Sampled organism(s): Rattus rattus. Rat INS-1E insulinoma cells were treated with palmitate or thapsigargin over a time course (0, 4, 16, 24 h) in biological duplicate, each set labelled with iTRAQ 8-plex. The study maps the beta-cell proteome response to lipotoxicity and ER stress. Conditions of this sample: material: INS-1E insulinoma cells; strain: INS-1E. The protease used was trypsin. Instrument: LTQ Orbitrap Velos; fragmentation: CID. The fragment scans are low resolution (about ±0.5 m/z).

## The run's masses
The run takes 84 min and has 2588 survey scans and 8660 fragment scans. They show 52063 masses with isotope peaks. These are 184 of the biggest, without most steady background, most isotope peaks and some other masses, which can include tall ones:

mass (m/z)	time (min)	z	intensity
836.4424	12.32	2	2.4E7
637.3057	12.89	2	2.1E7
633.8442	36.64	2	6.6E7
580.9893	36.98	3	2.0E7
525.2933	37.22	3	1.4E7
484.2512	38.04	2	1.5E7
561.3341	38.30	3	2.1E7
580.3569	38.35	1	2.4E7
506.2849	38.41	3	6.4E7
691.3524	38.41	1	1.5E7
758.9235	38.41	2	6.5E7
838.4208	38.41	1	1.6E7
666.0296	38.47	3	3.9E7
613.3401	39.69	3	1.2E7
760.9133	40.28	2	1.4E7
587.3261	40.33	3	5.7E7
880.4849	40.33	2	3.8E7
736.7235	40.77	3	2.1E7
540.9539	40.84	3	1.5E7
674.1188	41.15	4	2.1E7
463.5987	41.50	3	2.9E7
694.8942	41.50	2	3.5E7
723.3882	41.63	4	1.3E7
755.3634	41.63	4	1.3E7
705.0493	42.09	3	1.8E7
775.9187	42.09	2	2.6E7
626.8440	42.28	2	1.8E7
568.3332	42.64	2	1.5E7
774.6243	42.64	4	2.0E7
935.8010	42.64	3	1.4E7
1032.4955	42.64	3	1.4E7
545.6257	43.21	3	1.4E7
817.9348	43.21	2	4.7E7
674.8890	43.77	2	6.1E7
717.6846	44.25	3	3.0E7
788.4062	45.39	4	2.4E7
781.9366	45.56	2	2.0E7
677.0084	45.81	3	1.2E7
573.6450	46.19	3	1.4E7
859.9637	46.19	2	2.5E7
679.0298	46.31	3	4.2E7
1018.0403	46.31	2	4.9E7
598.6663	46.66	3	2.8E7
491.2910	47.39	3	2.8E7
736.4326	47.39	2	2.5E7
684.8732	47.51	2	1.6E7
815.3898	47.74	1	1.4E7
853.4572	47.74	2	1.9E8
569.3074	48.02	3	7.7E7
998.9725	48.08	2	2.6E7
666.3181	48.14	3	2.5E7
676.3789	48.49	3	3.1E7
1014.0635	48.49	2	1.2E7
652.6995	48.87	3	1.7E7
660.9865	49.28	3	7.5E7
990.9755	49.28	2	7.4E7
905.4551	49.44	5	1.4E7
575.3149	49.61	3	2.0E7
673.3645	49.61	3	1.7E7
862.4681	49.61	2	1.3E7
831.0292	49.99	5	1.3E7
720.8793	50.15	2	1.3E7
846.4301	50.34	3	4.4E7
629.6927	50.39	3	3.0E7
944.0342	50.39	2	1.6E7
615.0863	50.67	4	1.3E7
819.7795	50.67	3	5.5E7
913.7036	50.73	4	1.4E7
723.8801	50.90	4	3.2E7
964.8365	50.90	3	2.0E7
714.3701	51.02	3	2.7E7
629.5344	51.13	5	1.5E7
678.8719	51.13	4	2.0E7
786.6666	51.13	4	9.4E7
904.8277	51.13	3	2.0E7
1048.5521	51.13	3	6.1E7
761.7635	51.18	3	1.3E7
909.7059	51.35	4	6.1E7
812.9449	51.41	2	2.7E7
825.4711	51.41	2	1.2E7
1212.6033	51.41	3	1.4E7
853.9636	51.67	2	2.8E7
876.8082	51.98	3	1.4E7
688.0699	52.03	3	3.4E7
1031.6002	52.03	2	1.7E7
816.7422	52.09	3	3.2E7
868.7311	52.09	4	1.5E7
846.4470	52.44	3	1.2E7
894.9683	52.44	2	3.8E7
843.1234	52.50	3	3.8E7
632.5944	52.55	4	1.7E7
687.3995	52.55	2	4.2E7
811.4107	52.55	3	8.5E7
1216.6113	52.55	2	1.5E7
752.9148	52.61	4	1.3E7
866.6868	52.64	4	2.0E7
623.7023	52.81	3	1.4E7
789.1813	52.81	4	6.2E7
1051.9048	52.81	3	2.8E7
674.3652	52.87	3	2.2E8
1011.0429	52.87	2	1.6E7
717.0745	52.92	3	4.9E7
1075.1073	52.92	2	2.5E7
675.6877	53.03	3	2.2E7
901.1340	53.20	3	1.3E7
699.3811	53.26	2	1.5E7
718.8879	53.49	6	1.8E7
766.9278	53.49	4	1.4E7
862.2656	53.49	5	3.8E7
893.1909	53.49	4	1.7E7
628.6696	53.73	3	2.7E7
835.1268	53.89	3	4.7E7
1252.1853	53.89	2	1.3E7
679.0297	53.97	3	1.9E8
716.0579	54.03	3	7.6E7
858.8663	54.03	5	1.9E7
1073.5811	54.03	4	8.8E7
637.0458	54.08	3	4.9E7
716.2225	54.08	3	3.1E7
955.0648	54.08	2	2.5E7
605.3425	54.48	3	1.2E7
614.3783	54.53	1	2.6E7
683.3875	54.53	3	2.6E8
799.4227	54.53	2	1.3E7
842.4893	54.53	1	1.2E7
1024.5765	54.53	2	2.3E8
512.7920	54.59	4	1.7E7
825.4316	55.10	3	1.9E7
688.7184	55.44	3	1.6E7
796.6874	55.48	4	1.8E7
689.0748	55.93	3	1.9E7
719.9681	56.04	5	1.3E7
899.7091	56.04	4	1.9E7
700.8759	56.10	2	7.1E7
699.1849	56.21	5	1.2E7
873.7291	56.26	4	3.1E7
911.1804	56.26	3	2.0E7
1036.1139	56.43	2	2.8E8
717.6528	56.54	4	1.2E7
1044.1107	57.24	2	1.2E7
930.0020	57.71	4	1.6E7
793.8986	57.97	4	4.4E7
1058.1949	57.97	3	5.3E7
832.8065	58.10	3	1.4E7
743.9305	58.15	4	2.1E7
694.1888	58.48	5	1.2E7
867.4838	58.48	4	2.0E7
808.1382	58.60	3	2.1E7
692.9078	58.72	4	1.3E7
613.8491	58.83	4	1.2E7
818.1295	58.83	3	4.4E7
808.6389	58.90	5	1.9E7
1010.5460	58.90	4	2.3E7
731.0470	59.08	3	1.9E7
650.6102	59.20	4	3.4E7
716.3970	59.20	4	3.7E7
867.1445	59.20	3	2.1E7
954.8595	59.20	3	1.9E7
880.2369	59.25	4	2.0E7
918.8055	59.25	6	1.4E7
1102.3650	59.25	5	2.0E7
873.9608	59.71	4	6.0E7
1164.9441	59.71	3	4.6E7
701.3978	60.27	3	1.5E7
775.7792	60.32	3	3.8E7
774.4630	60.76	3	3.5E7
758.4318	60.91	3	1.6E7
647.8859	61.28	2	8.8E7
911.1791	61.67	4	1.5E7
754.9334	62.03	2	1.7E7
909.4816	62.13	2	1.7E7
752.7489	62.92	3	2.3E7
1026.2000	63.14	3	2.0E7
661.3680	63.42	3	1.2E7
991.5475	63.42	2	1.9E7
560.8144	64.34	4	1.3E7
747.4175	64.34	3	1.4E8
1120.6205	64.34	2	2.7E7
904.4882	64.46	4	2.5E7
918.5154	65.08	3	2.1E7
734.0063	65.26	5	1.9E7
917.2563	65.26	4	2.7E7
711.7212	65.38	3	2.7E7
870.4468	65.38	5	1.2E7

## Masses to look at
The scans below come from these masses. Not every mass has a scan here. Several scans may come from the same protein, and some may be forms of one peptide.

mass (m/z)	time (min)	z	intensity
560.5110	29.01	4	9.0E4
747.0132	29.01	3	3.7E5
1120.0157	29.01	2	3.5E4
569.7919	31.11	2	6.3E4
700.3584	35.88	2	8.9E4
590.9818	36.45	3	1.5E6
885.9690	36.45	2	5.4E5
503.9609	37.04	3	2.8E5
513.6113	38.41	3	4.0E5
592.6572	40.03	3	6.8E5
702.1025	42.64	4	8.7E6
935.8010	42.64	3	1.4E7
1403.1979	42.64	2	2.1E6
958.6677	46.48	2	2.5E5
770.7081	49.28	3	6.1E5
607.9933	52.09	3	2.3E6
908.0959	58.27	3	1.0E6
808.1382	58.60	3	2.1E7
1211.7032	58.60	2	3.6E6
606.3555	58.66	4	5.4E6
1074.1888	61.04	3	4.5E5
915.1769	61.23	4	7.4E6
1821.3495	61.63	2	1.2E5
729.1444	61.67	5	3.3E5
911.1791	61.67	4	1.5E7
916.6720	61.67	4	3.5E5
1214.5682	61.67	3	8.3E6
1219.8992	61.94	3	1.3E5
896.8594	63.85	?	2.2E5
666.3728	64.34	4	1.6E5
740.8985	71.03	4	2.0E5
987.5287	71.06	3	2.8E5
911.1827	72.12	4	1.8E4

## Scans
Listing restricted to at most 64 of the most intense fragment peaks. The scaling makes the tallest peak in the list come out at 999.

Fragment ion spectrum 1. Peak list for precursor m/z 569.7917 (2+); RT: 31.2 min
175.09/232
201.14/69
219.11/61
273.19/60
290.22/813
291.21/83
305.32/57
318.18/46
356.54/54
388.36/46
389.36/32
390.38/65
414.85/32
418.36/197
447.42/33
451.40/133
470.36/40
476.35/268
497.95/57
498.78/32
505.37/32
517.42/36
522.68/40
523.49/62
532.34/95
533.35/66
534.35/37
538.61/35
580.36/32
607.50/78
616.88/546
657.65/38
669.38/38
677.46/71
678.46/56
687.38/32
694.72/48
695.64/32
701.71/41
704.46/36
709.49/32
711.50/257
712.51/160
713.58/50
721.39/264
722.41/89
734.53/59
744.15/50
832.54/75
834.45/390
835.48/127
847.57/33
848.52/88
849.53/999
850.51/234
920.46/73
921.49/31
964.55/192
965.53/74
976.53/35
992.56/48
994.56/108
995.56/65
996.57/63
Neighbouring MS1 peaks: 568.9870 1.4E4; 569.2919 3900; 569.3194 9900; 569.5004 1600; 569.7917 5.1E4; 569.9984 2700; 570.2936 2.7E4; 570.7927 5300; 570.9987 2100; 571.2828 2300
Proposed peptides:
#1 (itraq8)-GNSASQDR (tentative, 60%)
From: K Homology domain-containing protein (Ankhd1, A0ABK0LAD1, Rattus norvegicus), if the peptide is right
Fragment assignments:
175.09: y1+
273.19: y2-NH3+
290.22: y2+
418.36: y3+
476.35: b2+
505.37: y4+
704.46: b5-NH3+
721.39: b5+
722.41: b5+ M+1
832.54: b6-NH3+
849.53: b6+
850.51: b6+ M+1
964.55: b7+
965.53: b7+ M+1

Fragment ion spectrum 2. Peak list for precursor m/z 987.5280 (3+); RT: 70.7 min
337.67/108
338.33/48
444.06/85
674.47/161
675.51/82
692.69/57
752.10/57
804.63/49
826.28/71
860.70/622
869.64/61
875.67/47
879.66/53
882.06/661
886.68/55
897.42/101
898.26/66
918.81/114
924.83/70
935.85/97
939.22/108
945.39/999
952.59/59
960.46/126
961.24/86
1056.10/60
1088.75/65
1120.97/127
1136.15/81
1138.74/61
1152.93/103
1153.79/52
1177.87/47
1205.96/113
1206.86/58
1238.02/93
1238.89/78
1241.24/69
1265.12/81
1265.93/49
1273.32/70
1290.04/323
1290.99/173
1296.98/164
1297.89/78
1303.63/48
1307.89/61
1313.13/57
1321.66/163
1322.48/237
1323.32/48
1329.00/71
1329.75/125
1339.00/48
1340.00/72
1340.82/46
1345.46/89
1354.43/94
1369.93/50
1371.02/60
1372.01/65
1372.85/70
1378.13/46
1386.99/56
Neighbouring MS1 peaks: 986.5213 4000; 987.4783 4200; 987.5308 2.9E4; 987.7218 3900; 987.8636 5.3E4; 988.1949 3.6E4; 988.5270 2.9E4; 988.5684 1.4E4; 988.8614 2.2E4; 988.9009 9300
Proposed peptides:
#1 (ac)-M(ox)EPAGLEQILK(itraq8)ELLM(ox)PDTERIR (fairly confident, 90%)
From: Importin 4 (Predicted), isoform CRA_b (Ipo4, A6KH24, Rattus norvegicus)
Fragment assignments:
337.67: y5++
444.06: y3+ or y7++
674.47: y5+
675.51: y5+ M+1
897.42: b8-NH3+
898.26: b8-NH3+ M+1
1152.93: y16++
1238.02: y18++
1273.32: y19++
1321.66: y20++

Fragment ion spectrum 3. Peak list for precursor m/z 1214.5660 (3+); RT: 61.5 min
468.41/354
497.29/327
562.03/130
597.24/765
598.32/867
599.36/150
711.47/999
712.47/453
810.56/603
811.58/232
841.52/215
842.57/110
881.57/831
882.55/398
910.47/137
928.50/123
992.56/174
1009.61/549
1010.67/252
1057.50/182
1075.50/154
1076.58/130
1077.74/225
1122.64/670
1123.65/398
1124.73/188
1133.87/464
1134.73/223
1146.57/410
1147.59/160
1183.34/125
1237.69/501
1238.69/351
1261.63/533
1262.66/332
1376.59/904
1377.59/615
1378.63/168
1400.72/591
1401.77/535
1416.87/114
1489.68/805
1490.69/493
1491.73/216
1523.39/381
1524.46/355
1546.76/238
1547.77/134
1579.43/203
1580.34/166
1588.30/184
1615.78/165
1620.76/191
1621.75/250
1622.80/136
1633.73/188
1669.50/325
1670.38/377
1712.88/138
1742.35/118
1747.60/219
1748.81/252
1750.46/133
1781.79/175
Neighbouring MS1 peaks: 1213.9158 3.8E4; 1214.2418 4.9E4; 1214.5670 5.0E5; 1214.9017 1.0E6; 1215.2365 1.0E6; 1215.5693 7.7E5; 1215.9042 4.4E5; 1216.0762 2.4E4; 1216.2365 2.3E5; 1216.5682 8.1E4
Proposed peptides:
#1 (itraq8)-YEPFSFADDIGSNNC(cam)GYYDLQAVLTHQGR (confident, 99%)
From: Ubiquitin carboxyl-terminal hydrolase (Usp14, Q5U2N2, Rattus norvegicus)
Fragment assignments:
468.41: b1+
497.29: y4+
562.03: y10++
597.24: b2+
598.32: y5+
599.36: y5+ M+1
711.47: y6+
712.47: y6+ M+1
810.56: y7+
811.58: y7+ M+1
841.52: b4+
842.57: b4+ M+1
881.57: y8+
882.55: y8+ M+1
910.47: b5-H2O+
928.50: b5+
992.56: y9-NH3+
1009.61: y9+
1010.67: y9+ M+1
1057.50: b6-H2O+
1075.50: b6+
1076.58: b6+ M+1
1122.64: y10+
1123.65: y10+ M+1
1133.87: y20++
1146.57: b7+
1147.59: b7+ M+1
1237.69: y11+
1238.69: y11+ M+1
1261.63: b8+
1262.66: b8+ M+1
1376.59: b9+
1377.59: b9+ M+1
1400.72: y12+
1401.77: y12+ M+1
1416.87: b22++
1489.68: b10+
1490.69: b10+ M+1
1523.39: y27++
1546.76: b11+
1547.77: b11+ M+1
1615.78: b12-H2O+
1620.76: y14+
1633.73: b12+

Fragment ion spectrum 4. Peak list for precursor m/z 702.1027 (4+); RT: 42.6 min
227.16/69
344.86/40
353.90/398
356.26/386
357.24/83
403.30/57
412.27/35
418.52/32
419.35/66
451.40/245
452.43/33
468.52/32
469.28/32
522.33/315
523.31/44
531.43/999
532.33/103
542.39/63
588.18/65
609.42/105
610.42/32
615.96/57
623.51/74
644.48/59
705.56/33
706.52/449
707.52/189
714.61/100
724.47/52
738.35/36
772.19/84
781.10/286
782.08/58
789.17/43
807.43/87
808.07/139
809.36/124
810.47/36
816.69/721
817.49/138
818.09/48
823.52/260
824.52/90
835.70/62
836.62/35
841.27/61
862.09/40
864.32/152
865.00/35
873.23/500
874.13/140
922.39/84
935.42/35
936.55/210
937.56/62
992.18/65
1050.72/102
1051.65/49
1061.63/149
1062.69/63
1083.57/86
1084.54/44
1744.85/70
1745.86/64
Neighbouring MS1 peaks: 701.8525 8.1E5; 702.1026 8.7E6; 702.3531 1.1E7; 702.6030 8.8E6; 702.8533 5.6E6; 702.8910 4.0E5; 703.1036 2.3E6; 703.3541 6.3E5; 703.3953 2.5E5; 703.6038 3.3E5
Proposed peptides:
#1 (itraq8)-NGM(ox)TVLMM(diox)GSADALPEEPSAK(itraq8) (tentative, 45%)
#2 (itraq8)-NGM(ox)TVLM(diox)MGSADALPEEPSAK(itraq8) (tentative, 40%)
These differ only in where the modification sits.
From: Ubiquitin carboxyl-terminal hydrolase (Usp14, Q5U2N2, Rattus norvegicus)
Fragment assignments (first sequence):
353.90: y4++
412.27: b5++
418.52: y5++
419.35: b1+
451.40: y1+
452.43: y1+ M+1
522.33: y2+
523.31: y2+ M+1
531.43: y7++
609.42: y3+
610.42: y3+ M+1
706.52: y4+
707.52: y4+ M+1
714.61: b11-H2O++
724.47: b4+
772.19: b12-H2O++
781.10: b12++
807.43: b13-H2O++
816.69: b13++
823.52: b5+
824.52: b5+ M+1
873.23: b14++
935.42: y15++
936.55: b6+
937.56: b6+ M+1
992.18: y16++
1050.72: b17++
1061.63: y7+
1062.69: y7+ M+1
1744.85: b14+
1745.86: b14+ M+1

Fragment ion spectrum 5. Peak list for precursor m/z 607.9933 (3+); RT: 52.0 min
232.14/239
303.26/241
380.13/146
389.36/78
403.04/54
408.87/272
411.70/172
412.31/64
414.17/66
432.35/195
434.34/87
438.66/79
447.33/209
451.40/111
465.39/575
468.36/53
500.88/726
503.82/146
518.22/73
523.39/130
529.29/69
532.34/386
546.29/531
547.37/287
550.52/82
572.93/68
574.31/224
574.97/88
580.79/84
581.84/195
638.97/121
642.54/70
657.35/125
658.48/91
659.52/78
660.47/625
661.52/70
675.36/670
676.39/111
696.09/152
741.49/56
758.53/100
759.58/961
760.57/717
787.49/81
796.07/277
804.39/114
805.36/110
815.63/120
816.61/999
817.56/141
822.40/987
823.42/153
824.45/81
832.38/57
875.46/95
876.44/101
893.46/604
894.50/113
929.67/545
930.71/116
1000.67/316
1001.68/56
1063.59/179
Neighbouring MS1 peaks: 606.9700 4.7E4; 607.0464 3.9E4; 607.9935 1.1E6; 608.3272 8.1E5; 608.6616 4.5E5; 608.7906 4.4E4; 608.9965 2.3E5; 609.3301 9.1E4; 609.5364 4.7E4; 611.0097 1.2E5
Proposed peptides:
#1 (itraq8)-ELLVGLAM(ox)ENEAGR (confident, 99%)
From: Activator of HSP90 ATPase homolog 2 (Ahsa2, A0A8I6ACS3, Rattus norvegicus)
Fragment assignments:
232.14: y2+
303.26: y3+
411.70: y7++
414.17: y4-H2O+
432.35: y4+
434.34: b1+
447.33: y8++
465.39: b6++
500.88: b7++
503.82: y9++
523.39: y10-H2O++
532.34: y10++
546.29: y5+
572.93: y11-H2O++
574.31: b8++
581.84: y11++
642.54: b3-H2O+
657.35: y6-H2O+
660.47: b3+
661.52: b3+ M+1
675.36: y6+
676.39: y6+ M+1
696.09: b10++
741.49: b4-H2O+
759.58: b4+
796.07: b12++
804.39: y7-H2O+
815.63: b13-H2O++
816.61: b5+
817.56: b5+ M+1
822.40: y7+
823.42: y7+ M+1
875.46: y8-H2O+
876.44: y8-NH3+
893.46: y8+
894.50: y8+ M+1
929.67: b6+
930.71: b6+ M+1
1000.67: b7+
1001.68: b7+ M+1
1063.59: y10+

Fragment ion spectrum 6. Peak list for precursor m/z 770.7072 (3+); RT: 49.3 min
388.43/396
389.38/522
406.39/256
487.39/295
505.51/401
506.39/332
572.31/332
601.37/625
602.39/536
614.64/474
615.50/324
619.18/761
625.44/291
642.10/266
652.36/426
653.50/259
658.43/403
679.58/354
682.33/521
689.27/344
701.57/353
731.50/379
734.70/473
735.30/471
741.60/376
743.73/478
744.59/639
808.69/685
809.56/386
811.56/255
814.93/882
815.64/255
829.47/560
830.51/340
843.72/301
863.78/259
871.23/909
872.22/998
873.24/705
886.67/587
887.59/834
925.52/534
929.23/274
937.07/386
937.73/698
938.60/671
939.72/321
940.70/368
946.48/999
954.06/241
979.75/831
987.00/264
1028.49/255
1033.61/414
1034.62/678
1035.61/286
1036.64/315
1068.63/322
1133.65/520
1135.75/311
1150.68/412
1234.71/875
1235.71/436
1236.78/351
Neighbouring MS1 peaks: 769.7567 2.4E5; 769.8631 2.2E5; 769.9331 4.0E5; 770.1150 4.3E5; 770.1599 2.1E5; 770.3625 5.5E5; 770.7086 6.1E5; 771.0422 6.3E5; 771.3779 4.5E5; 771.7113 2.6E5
Proposed peptides:
#1 (itraq8)-QAAAYGLGVM(ox)AQFGGDDYR (fairly confident, 90%)
From: Ran-binding protein 6 (Ranbp6, D4A634, Rattus norvegicus)
Fragment assignments:
487.39: b2-NH3+
625.44: y5+
642.10: b10++
682.33: y6+
741.60: b12++
811.56: y7-H2O+
814.93: b13++
829.47: y7+
830.51: y7+ M+1
843.72: b14++
872.22: b15++
979.75: b7+
987.00: b17++
1028.49: y9+
1036.64: b8+
1068.63: b18++
1135.75: b9+

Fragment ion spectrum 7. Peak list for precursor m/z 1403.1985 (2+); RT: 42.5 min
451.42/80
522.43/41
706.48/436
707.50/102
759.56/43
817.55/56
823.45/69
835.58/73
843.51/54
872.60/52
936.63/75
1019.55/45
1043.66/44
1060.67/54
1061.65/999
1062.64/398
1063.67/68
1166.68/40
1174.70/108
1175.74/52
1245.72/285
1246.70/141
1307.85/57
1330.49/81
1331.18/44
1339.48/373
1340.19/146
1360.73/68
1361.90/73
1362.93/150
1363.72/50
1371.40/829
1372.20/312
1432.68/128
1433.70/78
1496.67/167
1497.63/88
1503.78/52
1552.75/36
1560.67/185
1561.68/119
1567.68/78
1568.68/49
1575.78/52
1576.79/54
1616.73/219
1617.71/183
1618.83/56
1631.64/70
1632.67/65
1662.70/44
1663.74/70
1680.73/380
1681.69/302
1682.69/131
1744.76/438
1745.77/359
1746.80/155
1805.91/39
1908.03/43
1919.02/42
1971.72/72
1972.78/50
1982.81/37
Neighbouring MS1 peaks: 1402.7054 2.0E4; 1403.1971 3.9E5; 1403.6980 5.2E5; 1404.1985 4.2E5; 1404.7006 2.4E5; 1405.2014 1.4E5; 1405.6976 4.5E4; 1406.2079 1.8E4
Proposed peptides:
#1 (itraq8)-NGM(ox)TVLMM(diox)GSADALPEEPSAK(itraq8) (tentative, 50%)
#2 (itraq8)-NGM(ox)TVLM(diox)MGSADALPEEPSAK(itraq8) (tentative, 40%)
These differ only in where the modification sits.
From: Ubiquitin carboxyl-terminal hydrolase (Usp14, Q5U2N2, Rattus norvegicus)
Fragment assignments (first sequence):
451.42: y1+
522.43: y2+
706.48: y4+
707.50: y4+ M+1
817.55: y5-H2O+
823.45: b5+
835.58: y5+
936.63: b6+
1043.66: y7-H2O+
1061.65: y7+
1062.64: y7+ M+1
1174.70: y8+
1175.74: y8+ M+1
1245.72: y9+
1246.70: y9+ M+1
1360.73: y10+
1361.90: y10+ M+1
1560.67: b12+
1561.68: b12+ M+1
1575.78: y13+
1576.79: y13+ M+1
1631.64: b13+
1632.67: b13+ M+1
1744.76: b14+
1745.77: b14+ M+1

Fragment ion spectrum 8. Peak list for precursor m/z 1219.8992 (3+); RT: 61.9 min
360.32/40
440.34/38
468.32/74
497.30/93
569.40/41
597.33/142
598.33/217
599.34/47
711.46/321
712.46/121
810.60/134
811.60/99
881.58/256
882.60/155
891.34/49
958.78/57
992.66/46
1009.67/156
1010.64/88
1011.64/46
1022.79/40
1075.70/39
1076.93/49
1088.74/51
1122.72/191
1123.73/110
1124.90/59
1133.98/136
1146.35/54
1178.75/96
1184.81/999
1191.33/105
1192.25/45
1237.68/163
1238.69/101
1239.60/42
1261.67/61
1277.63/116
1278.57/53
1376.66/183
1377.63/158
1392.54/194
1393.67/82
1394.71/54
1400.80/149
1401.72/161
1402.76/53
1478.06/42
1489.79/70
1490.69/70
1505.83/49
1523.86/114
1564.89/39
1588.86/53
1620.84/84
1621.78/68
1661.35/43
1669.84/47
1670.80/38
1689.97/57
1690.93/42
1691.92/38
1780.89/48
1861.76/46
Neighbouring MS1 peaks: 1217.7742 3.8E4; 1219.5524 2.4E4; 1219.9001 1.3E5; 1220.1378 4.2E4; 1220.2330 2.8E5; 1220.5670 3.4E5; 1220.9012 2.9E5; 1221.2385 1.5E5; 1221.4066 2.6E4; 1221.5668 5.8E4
Proposed peptides: unidentified

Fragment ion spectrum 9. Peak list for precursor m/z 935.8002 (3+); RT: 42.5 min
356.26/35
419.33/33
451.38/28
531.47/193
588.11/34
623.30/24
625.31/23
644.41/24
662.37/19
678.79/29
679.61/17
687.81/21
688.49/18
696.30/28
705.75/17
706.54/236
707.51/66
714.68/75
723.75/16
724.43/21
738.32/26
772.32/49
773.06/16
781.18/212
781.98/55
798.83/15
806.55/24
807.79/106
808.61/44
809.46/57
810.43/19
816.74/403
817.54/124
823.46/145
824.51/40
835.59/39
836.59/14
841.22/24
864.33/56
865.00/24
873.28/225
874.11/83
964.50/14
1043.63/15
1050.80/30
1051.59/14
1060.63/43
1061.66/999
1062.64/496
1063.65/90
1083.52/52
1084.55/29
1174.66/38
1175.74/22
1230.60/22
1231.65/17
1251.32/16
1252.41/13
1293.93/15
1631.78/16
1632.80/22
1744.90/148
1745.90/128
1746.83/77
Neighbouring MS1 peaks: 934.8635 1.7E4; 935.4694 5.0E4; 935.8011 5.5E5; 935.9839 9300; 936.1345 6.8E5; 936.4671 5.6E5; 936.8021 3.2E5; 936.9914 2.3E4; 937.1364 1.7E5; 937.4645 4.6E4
Proposed peptides:
#1 (itraq8)-NGM(ox)TVLM(diox)MGSADALPEEPSAK(itraq8) (tentative, 45%)
#2 (itraq8)-NGM(ox)TVLMM(diox)GSADALPEEPSAK(itraq8) (tentative, 40%)
These differ only in where the modification sits.
From: Ubiquitin carboxyl-terminal hydrolase (Usp14, Q5U2N2, Rattus norvegicus)
Fragment assignments (first sequence):
419.33: b1+
451.38: y1+
531.47: y7++
588.11: y8++
623.30: b3+
678.79: b10-H2O++
687.81: b10++
706.54: y4+
707.51: y4+ M+1
724.43: b4+
781.18: b12++
806.55: b5-NH3+
816.74: b13++
823.46: b5+
824.51: b5+ M+1
835.59: y5+
836.59: y5+ M+1
873.28: b14++
1050.80: b17++
1061.66: y7+
1062.64: y7+ M+1
1174.66: y8+
1175.74: y8+ M+1
1230.60: b8+
1231.65: b8+ M+1
1631.78: b13+
1744.90: b14+
1745.90: b14+ M+1

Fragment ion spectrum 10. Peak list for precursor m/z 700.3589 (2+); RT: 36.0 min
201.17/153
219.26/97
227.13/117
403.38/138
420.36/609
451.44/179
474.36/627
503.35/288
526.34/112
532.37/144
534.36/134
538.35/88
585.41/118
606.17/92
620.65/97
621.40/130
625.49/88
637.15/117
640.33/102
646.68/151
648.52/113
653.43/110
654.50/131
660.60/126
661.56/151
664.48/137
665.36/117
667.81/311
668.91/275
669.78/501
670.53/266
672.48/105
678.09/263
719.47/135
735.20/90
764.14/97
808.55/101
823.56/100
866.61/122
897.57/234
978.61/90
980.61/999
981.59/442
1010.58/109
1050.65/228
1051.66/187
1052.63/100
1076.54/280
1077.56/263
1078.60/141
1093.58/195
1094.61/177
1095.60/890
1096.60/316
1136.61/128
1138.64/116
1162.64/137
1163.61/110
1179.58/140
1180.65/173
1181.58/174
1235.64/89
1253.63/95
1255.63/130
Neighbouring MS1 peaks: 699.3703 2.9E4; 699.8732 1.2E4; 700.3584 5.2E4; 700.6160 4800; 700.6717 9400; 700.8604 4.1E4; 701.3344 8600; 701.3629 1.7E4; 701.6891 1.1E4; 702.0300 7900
Proposed peptides:
#1 (itraq8)-DGGFSELQSR (confident, 99%)
From: MDM2 binding protein (Mtbp, A0A8I5Y8Y0, Rattus norvegicus)
Fragment assignments:
420.36: b1+
503.35: y4+
534.36: b3+
653.43: a4+
719.47: y6+
866.61: y7+
897.57: b6+
980.61: y9+
981.59: y9+ M+1
1010.58: b7+
1138.64: b8+

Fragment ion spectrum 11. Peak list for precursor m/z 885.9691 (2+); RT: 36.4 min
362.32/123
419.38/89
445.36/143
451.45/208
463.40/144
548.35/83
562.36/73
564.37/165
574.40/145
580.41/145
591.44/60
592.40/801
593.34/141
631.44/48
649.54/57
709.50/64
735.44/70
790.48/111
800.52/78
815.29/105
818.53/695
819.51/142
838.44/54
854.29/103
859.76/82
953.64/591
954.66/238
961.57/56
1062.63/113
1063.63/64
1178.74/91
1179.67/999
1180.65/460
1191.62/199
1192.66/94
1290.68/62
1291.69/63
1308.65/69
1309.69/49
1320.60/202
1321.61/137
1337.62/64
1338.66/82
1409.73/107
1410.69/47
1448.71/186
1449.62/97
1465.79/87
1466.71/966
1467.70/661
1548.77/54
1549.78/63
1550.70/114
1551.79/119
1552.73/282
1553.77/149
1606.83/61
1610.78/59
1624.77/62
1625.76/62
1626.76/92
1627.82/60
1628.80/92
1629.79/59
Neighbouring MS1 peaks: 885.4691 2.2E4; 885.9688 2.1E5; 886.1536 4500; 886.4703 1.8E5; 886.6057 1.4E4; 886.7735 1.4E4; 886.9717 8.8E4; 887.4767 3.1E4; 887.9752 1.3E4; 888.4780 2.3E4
Proposed peptides:
#1 (itraq8)-GTEPEPFEEK(itraq8) (confident, 99%)
From: Large ribosomal subunit protein uL2m (Mrpl2, Q498T4, Rattus norvegicus)
Fragment assignments:
362.32: b1+
445.36: b2-H2O+
451.45: y1+
463.40: b2+
562.36: y2-H2O+
564.37: a3+
574.40: b3-H2O+
580.41: y2+
592.40: b3+
593.34: b3+ M+1
709.50: y3+
790.48: a5+
800.52: b5-H2O+
818.53: b5+
819.51: b5+ M+1
838.44: y4-H2O+
953.64: y5+
954.66: y5+ M+1
1062.63: b7+
1063.63: b7+ M+1
1179.67: y7+
1180.65: y7+ M+1
1191.62: b8+
1192.66: b8+ M+1
1290.68: y8-H2O+
1291.69: y8-NH3+
1308.65: y8+
1309.69: y8+ M+1
1320.60: b9+
1321.61: b9+ M+1
1409.73: y9+
1410.69: y9+ M+1

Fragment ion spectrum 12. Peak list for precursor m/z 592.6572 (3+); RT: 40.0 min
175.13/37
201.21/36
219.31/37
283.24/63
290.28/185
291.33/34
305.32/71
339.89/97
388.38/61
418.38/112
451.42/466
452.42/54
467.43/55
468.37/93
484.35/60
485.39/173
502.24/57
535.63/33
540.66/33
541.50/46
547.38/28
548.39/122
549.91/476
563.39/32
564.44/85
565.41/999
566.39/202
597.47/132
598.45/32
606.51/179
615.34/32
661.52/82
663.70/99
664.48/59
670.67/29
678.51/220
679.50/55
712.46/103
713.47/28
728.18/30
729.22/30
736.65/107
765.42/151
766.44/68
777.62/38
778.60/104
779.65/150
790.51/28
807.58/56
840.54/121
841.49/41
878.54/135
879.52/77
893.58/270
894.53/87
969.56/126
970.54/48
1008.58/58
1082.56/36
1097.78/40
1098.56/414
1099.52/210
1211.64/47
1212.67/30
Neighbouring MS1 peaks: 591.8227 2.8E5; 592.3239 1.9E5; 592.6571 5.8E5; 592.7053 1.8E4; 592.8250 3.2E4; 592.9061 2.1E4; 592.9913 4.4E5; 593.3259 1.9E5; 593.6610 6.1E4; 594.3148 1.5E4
Proposed peptides:
#1 (itraq8)-EEMM(ox)RTLNK(itraq8) (leaning, 70%)
#2 (itraq8)-EEM(ox)MRTLNK(itraq8) (doubtful, 30%)
These differ only in where the modification sits.
From: Dishevelled associated activator of morphogenesis 2 (Daam2, A0A0G2K988, Rattus norvegicus)
Fragment assignments (first sequence):
283.24: y2++
339.89: y3++
451.42: y1+
452.42: y1+ M+1
468.37: y5++
547.38: y2-H2O+
548.39: y2-NH3+
549.91: b6++
563.39: b2+
565.41: y2+
566.39: y2+ M+1
597.47: b7-H2O++
606.51: b7++
661.52: y3-NH3+
663.70: b8++
678.51: y3+
679.50: y3+ M+1
779.65: y4+
969.56: a5+
1082.56: y6+
1098.56: b6+
1099.52: b6+ M+1
1211.64: b7+
1212.67: b7+ M+1

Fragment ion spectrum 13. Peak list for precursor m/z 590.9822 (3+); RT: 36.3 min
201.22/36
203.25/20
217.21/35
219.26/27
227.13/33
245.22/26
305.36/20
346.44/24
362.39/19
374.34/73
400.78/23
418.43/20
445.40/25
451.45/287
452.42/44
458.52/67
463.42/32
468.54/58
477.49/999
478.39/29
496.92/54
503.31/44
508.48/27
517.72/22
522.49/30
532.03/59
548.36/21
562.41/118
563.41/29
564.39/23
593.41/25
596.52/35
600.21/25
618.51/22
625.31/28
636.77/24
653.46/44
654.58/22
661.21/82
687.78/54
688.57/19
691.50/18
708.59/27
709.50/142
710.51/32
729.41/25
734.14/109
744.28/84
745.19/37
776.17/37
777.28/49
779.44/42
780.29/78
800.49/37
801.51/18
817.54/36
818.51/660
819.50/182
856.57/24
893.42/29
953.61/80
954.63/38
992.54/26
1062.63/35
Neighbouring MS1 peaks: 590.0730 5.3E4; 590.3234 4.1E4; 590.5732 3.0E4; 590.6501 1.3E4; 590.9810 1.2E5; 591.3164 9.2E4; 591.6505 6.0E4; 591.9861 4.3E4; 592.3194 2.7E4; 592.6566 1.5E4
Same neutral mass as scan 11, in a different charge state and at about the same time. Recurring here: scan 11's b1+, b2+, b5+, b7+, y1+, y3+ and y5+.
Proposed peptides:
#1 (itraq8)-GTEPEPFEEK(itraq8) (confident, 99%)
From: Large ribosomal subunit protein uL2m (Mrpl2, Q498T4, Rattus norvegicus)
Fragment assignments:
362.39: b1+
445.40: b2-H2O+
451.45: y1+
452.42: y1+ M+1
463.42: b2+
477.49: y5++
562.41: y2-H2O+
661.21: b9++
709.50: y3+
710.51: y3+ M+1
818.51: b5+
819.50: b5+ M+1
856.57: y4+
953.61: y5+
954.63: y5+ M+1
1062.63: b7+

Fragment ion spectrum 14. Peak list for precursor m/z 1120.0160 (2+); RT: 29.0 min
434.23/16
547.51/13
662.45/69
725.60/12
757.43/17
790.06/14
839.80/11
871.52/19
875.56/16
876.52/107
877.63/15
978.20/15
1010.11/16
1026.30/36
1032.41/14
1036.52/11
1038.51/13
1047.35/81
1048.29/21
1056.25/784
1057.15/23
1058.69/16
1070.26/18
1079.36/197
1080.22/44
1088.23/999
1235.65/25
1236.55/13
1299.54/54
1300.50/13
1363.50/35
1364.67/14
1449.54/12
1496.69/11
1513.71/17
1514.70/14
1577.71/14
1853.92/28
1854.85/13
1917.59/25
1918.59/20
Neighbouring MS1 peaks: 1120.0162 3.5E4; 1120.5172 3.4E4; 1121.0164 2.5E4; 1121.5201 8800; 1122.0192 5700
Proposed peptides:
#1 (itraq8)-EIDVDRSGTM(ox)NSYEM(ox)R (fairly confident, 90%)
From: Calpain-2 catalytic subunit (Capn2, Q07009, Rattus norvegicus)
Fragment assignments:
662.45: b3+
876.52: b5+
877.63: b5+ M+1
1363.50: y11+
1364.67: y11+ M+1
1917.59: b14+
1918.59: b14+ M+1

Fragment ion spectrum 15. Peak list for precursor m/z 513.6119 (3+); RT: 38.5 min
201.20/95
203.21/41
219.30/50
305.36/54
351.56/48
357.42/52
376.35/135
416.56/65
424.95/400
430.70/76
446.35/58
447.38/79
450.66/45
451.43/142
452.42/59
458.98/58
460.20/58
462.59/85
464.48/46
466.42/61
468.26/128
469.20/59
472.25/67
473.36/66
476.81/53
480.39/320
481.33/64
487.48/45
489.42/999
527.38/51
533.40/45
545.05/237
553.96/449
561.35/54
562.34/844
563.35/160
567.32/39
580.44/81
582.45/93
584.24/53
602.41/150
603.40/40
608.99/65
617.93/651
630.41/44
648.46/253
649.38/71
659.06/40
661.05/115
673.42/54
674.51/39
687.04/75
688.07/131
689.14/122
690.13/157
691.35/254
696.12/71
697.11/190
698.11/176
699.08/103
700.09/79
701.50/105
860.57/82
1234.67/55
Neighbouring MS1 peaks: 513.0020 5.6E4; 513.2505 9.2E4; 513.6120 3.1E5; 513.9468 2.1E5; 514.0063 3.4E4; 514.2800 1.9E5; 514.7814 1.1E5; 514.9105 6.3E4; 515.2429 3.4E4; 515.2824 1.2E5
Proposed peptides:
#1 (ac)-MMAWVRDRK(itraq8) (tentative, 55%)
From: NKG2-D type II integral membrane protein (Klrk1, A6IM69, Rattus norvegicus), if the peptide is right
Fragment assignments:
305.36: b2+
376.35: b3+
451.43: y1+
452.42: y1+ M+1
480.39: y5-H2O++
489.42: y5++
545.05: b8++
562.34: b4+
563.35: b4+ M+1
582.45: y6++
617.93: y7++
860.57: y4-H2O+

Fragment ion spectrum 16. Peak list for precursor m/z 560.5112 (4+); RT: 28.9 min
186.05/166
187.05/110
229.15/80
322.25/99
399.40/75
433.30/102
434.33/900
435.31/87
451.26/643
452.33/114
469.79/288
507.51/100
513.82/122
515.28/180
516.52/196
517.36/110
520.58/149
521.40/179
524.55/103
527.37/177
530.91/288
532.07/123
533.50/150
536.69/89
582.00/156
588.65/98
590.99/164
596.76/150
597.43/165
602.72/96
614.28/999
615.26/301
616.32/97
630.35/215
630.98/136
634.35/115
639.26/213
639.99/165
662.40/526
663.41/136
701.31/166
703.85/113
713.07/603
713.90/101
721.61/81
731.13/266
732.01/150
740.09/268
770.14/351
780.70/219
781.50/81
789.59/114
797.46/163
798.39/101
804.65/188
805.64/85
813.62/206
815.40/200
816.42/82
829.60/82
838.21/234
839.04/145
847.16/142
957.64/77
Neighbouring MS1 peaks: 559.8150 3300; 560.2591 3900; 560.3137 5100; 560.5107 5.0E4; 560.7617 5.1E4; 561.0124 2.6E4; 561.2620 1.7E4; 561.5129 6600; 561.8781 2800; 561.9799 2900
Proposed peptides:
#1 (itraq8)-EIDVDRSGTM(ox)NSYEM(ox)R (confident, 99%)
From: Calpain-2 catalytic subunit (Capn2, Q07009, Rattus norvegicus)
Fragment assignments:
322.25: y2+
399.40: y6-H2O++
434.33: b1+
435.31: b1+ M+1
451.26: y3+
452.33: y3+ M+1
614.28: y4+
615.26: y4+ M+1
662.40: b3+
663.41: b3+ M+1
701.31: y5+
713.07: b10++
740.09: y12++
770.14: b11++
789.59: y13++
813.62: b12++
815.40: y6+
816.42: y6+ M+1
847.16: y14++

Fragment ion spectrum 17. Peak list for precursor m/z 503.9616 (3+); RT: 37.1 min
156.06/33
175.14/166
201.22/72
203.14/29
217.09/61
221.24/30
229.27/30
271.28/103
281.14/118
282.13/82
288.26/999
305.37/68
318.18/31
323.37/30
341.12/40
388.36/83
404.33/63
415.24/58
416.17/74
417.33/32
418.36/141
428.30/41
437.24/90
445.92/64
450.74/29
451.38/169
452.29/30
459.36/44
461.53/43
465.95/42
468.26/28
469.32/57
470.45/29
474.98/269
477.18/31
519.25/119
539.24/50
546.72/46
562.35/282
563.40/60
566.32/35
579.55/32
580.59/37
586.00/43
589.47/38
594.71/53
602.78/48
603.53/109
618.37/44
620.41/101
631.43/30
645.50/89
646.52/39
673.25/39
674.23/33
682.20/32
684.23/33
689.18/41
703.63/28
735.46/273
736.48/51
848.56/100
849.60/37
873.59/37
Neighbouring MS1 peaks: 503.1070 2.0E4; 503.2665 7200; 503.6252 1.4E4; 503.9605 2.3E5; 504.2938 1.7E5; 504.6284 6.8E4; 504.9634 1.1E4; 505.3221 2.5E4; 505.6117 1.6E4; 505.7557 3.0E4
Proposed peptides:
#1 (itraq8)-AAVVLADLMFR (leaning, 70%)
From: Tetratricopeptide repeat domain 21A (Ttc21a, A0A8I6A5K9, Rattus norvegicus), if the peptide is right
Fragment assignments:
175.14: y1+
341.12: y5++
566.32: y4+
645.50: b4+
646.52: b4+ M+1

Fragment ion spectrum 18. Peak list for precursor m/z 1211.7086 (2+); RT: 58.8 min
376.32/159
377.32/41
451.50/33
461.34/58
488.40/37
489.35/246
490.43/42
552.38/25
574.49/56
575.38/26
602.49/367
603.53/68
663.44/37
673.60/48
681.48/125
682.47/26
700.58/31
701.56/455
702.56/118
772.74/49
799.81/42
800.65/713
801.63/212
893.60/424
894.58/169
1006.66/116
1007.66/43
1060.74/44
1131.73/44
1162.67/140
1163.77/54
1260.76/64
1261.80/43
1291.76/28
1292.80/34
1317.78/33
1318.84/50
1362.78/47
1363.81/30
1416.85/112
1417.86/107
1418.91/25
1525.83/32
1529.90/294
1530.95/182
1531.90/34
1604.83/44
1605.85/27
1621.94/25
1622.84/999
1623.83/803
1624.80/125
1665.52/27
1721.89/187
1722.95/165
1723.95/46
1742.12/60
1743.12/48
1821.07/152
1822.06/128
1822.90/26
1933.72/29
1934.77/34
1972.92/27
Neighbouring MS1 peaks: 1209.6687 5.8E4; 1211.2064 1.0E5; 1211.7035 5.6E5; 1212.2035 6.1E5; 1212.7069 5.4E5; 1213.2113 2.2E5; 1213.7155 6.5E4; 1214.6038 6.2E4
Proposed peptides:
#1 (itraq8)-ALIVVPYAEGVIPDETK(itraq8) (confident, 99%)
From: Serine and arginine rich splicing factor 11 (Srsf11, A0ABK0LAC0, Rattus norvegicus)
Fragment assignments:
376.32: b1+
377.32: b1+ M+1
451.50: y1+
461.34: a2+
489.35: b2+
490.43: b2+ M+1
552.38: y2+
574.49: a3+
602.49: b3+
603.53: b3+ M+1
663.44: y3-H2O+
673.60: a4+
681.48: y3+
682.47: y3+ M+1
701.56: b4+
702.56: b4+ M+1
772.74: a5+
800.65: b5+
801.63: b5+ M+1
893.60: y5+
894.58: y5+ M+1
1006.66: y6+
1007.66: y6+ M+1
1060.74: b7+
1131.73: b8+
1162.67: y8+
1163.77: y8+ M+1
1260.76: b9+
1261.80: b9+ M+1
1291.76: y9+
1317.78: b10+
1362.78: y10+
1363.81: y10+ M+1
1416.85: b11+
1417.86: b11+ M+1
1525.83: y11+
1529.90: b12+
1530.95: b12+ M+1
1604.83: y12-H2O+
1622.84: y12+
1623.83: y12+ M+1
1721.89: y13+
1722.95: y13+ M+1
1742.12: b14+
1743.12: b14+ M+1
1821.07: y14+
1822.06: y14+ M+1

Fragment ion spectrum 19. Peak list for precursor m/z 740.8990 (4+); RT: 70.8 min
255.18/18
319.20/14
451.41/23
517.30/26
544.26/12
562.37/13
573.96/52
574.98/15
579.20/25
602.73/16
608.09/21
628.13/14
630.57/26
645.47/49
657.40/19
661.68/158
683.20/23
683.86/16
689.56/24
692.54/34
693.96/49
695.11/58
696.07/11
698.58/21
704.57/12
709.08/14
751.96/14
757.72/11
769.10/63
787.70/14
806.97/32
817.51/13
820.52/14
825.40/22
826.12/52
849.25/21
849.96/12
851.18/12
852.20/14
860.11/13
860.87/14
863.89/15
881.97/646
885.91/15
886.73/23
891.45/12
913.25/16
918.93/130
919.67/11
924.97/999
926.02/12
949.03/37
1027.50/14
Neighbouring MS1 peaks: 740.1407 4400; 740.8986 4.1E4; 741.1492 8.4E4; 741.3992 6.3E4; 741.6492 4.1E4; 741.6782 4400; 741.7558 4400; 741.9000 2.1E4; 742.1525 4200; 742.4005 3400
Proposed peptides:
#1 (ac)-M(ox)EPAGLEQILK(itraq8)ELLM(ox)PDTERIR (confident, 99%)
From: Importin 4 (Predicted), isoform CRA_b (Ipo4, A6KH24, Rattus norvegicus)
Fragment assignments:
517.30: y8++
573.96: y9++
630.57: y10++
645.47: y13+++
683.20: y14+++
695.11: y11++
849.25: y19+++
881.97: y20+++
918.93: y21-H2O+++ or y21-NH3+++
924.97: y21+++

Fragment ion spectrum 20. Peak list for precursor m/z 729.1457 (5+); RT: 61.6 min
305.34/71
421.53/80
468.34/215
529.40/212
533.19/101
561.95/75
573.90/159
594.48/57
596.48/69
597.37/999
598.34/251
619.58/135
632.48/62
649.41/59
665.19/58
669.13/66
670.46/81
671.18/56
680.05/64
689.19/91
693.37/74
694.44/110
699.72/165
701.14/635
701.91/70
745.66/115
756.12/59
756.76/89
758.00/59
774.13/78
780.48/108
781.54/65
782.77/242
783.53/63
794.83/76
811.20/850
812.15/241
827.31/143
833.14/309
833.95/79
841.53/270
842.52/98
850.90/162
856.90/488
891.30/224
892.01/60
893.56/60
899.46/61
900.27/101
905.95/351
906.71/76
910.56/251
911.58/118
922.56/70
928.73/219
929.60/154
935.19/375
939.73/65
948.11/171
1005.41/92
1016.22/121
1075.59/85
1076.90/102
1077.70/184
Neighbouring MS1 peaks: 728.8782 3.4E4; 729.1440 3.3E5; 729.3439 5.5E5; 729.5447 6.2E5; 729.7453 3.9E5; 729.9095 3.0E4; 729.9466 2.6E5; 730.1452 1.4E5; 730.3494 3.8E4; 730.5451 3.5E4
The same neutral mass as scan 3, at another charge and at about the same time. Shared peaks include scan 3's b1+, b2+, b4+, b6+, y5+ and y10++.
Proposed peptides:
#1 (itraq8)-YEPFSFADDIGSNNC(cam)GYYDLQAVLTHQGR (confident, 99%)
From: Ubiquitin carboxyl-terminal hydrolase (Usp14, Q5U2N2, Rattus norvegicus)
Fragment assignments:
468.34: b1+
561.95: y10++
597.37: b2+
598.34: y5+
619.58: y11++
670.46: y17+++
694.44: b3+
699.72: y18+++
701.14: y12++
811.20: y14++
833.14: y22+++
841.53: b4+
842.52: b4+ M+1
891.30: y15++
910.56: b5-H2O+
911.58: b5-H2O+ M+1
922.56: b14-H2O++
948.11: y16++
1005.41: y17++
1075.59: b6+

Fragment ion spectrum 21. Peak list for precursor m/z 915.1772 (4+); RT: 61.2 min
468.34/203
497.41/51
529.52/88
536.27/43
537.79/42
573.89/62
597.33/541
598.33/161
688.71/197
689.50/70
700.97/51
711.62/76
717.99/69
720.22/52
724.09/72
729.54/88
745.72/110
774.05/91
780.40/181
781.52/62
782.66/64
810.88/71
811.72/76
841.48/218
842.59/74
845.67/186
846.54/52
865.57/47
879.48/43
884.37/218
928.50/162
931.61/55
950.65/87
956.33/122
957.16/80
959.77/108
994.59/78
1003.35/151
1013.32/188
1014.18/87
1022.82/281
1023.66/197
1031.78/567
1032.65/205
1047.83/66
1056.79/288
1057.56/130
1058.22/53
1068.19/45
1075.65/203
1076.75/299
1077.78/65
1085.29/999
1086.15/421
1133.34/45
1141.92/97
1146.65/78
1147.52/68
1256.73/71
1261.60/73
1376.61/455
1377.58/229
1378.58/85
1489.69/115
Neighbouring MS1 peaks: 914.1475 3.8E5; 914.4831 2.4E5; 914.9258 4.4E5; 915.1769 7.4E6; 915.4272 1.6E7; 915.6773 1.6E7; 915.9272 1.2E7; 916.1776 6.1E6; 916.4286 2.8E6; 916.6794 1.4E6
Proposed peptides: no confident match

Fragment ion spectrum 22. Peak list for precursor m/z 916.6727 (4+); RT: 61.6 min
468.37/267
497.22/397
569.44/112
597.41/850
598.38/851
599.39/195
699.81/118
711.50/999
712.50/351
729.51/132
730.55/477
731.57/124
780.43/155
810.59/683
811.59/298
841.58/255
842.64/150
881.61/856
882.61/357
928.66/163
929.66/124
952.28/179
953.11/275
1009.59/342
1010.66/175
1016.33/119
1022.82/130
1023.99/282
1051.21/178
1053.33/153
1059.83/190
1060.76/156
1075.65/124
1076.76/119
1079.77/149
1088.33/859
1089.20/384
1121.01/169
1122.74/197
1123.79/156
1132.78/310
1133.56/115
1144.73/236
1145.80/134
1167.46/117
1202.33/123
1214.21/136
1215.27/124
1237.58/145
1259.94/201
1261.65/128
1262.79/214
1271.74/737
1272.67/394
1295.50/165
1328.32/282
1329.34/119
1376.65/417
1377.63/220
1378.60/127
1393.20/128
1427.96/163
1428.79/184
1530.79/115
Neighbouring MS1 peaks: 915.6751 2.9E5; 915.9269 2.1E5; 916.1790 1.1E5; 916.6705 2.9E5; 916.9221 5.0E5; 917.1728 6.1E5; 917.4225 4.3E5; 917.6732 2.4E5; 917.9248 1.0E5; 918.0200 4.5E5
Proposed peptides: unidentified

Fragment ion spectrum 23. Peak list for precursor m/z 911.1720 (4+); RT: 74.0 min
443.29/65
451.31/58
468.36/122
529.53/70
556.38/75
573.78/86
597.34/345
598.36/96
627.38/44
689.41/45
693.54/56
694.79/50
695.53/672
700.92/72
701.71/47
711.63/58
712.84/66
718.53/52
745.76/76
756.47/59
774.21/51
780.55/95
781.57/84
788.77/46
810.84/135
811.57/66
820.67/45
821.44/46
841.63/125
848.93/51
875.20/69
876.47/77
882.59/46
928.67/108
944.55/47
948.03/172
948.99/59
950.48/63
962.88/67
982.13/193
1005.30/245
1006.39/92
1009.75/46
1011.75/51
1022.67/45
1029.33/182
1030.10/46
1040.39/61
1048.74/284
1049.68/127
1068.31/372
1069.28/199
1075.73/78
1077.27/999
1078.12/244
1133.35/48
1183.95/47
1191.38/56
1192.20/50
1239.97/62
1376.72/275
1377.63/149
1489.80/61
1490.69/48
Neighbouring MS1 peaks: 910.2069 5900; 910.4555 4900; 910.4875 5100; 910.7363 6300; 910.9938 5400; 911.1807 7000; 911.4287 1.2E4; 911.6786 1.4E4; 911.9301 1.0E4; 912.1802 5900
The same neutral mass as scan 3, at another charge, but 12 min later. The peaks in common include scan 3's b2+, b4+, b5+, b6+, b9+, b10+, y6+ and y9+.
Proposed peptides:
#1 (itraq8)-YEPFSFADDIGSNNC(cam)GYYDLQAVLTHQGR (confident, 99%)
From: Ubiquitin carboxyl-terminal hydrolase (Usp14, Q5U2N2, Rattus norvegicus)
Fragment assignments:
468.36: b1+
597.34: b2+
711.63: y6+
810.84: y14++ or y7+
841.63: b4+
928.67: b5+
948.03: y16++
1005.30: y17++
1009.75: y9+
1011.75: b15++
1048.74: y18++
1068.31: y19-H2O++
1075.73: b6+
1077.27: y19++
1191.38: y21++
1376.72: b9+
1377.63: b9+ M+1
1489.80: b10+
1490.69: b10+ M+1

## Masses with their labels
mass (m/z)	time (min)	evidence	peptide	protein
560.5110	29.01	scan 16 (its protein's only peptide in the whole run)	(itraq8)-EIDVDRSGTM(ox)NSYEM(ox)R	Capn2 (rests on one peptide)
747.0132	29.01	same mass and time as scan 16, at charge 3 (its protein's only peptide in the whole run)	(itraq8)-EIDVDRSGTM(ox)NSYEM(ox)R	Capn2 (rests on one peptide)
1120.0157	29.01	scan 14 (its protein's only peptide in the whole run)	(itraq8)-EIDVDRSGTM(ox)NSYEM(ox)R	Capn2 (rests on one peptide)
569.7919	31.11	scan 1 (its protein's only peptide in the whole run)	(itraq8)-GNSASQDR (uncertain)	Ankhd1, if the peptide is right (rests on one peptide)
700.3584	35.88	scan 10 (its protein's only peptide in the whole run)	(itraq8)-DGGFSELQSR	Mtbp (rests on one peptide)
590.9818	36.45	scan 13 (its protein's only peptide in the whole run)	(itraq8)-GTEPEPFEEK(itraq8)	Mrpl2 (rests on one peptide)
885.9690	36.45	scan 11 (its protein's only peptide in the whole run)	(itraq8)-GTEPEPFEEK(itraq8)	Mrpl2 (rests on one peptide)
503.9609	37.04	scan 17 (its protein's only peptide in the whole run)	(itraq8)-AAVVLADLMFR (uncertain)	Ttc21a, if the peptide is right (rests on one peptide)
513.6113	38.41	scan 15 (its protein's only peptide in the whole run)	(ac)-MMAWVRDRK(itraq8) (uncertain)	Klrk1, if the peptide is right (rests on one peptide)
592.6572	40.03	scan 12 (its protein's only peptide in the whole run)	(itraq8)-EEMM(ox)RTLNK(itraq8) (site uncertain)	Daam2 (rests on one peptide)
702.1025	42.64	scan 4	(itraq8)-NGM(ox)TVLMM(diox)GSADALPEEPSAK(itraq8) (site uncertain)	Usp14
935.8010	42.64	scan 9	(itraq8)-NGM(ox)TVLM(diox)MGSADALPEEPSAK(itraq8) (site uncertain)	Usp14
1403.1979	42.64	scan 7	(itraq8)-NGM(ox)TVLMM(diox)GSADALPEEPSAK(itraq8) (site uncertain)	Usp14
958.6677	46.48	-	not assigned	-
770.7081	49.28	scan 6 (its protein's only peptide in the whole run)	(itraq8)-QAAAYGLGVM(ox)AQFGGDDYR	Ranbp6 (rests on one peptide)
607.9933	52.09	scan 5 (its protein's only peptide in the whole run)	(itraq8)-ELLVGLAM(ox)ENEAGR	Ahsa2 (rests on one peptide)
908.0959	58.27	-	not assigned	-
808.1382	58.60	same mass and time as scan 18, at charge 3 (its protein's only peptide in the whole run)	(itraq8)-ALIVVPYAEGVIPDETK(itraq8)	Srsf11 (rests on one peptide)
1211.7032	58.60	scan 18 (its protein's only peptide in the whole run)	(itraq8)-ALIVVPYAEGVIPDETK(itraq8)	Srsf11 (rests on one peptide)
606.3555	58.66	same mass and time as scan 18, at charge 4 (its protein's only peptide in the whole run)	(itraq8)-ALIVVPYAEGVIPDETK(itraq8)	Srsf11 (rests on one peptide)
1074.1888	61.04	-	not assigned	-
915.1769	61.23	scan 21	not assigned	-
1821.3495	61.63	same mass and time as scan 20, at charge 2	(itraq8)-YEPFSFADDIGSNNC(cam)GYYDLQAVLTHQGR	Usp14
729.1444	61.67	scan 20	(itraq8)-YEPFSFADDIGSNNC(cam)GYYDLQAVLTHQGR	Usp14
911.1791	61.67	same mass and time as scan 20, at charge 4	(itraq8)-YEPFSFADDIGSNNC(cam)GYYDLQAVLTHQGR	Usp14
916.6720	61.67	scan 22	not assigned	-
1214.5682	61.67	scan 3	(itraq8)-YEPFSFADDIGSNNC(cam)GYYDLQAVLTHQGR	Usp14
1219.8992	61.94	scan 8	not assigned	-
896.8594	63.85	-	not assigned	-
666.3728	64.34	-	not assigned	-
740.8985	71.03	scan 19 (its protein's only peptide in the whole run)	(ac)-M(ox)EPAGLEQILK(itraq8)ELLM(ox)PDTERIR	Ipo4 (rests on one peptide)
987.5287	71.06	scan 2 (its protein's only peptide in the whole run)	(ac)-M(ox)EPAGLEQILK(itraq8)ELLM(ox)PDTERIR	Ipo4 (rests on one peptide)
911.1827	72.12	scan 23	(itraq8)-YEPFSFADDIGSNNC(cam)GYYDLQAVLTHQGR	Usp14

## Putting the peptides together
- Scans 3, 4, 7, 9, 20 and 23: 2 peptides of Ubiquitin carboxyl-terminal hydrolase (Usp14, Q5U2N2, Rattus norvegicus). These scans cover residues 65-85 and 400-428 of its 493 residues.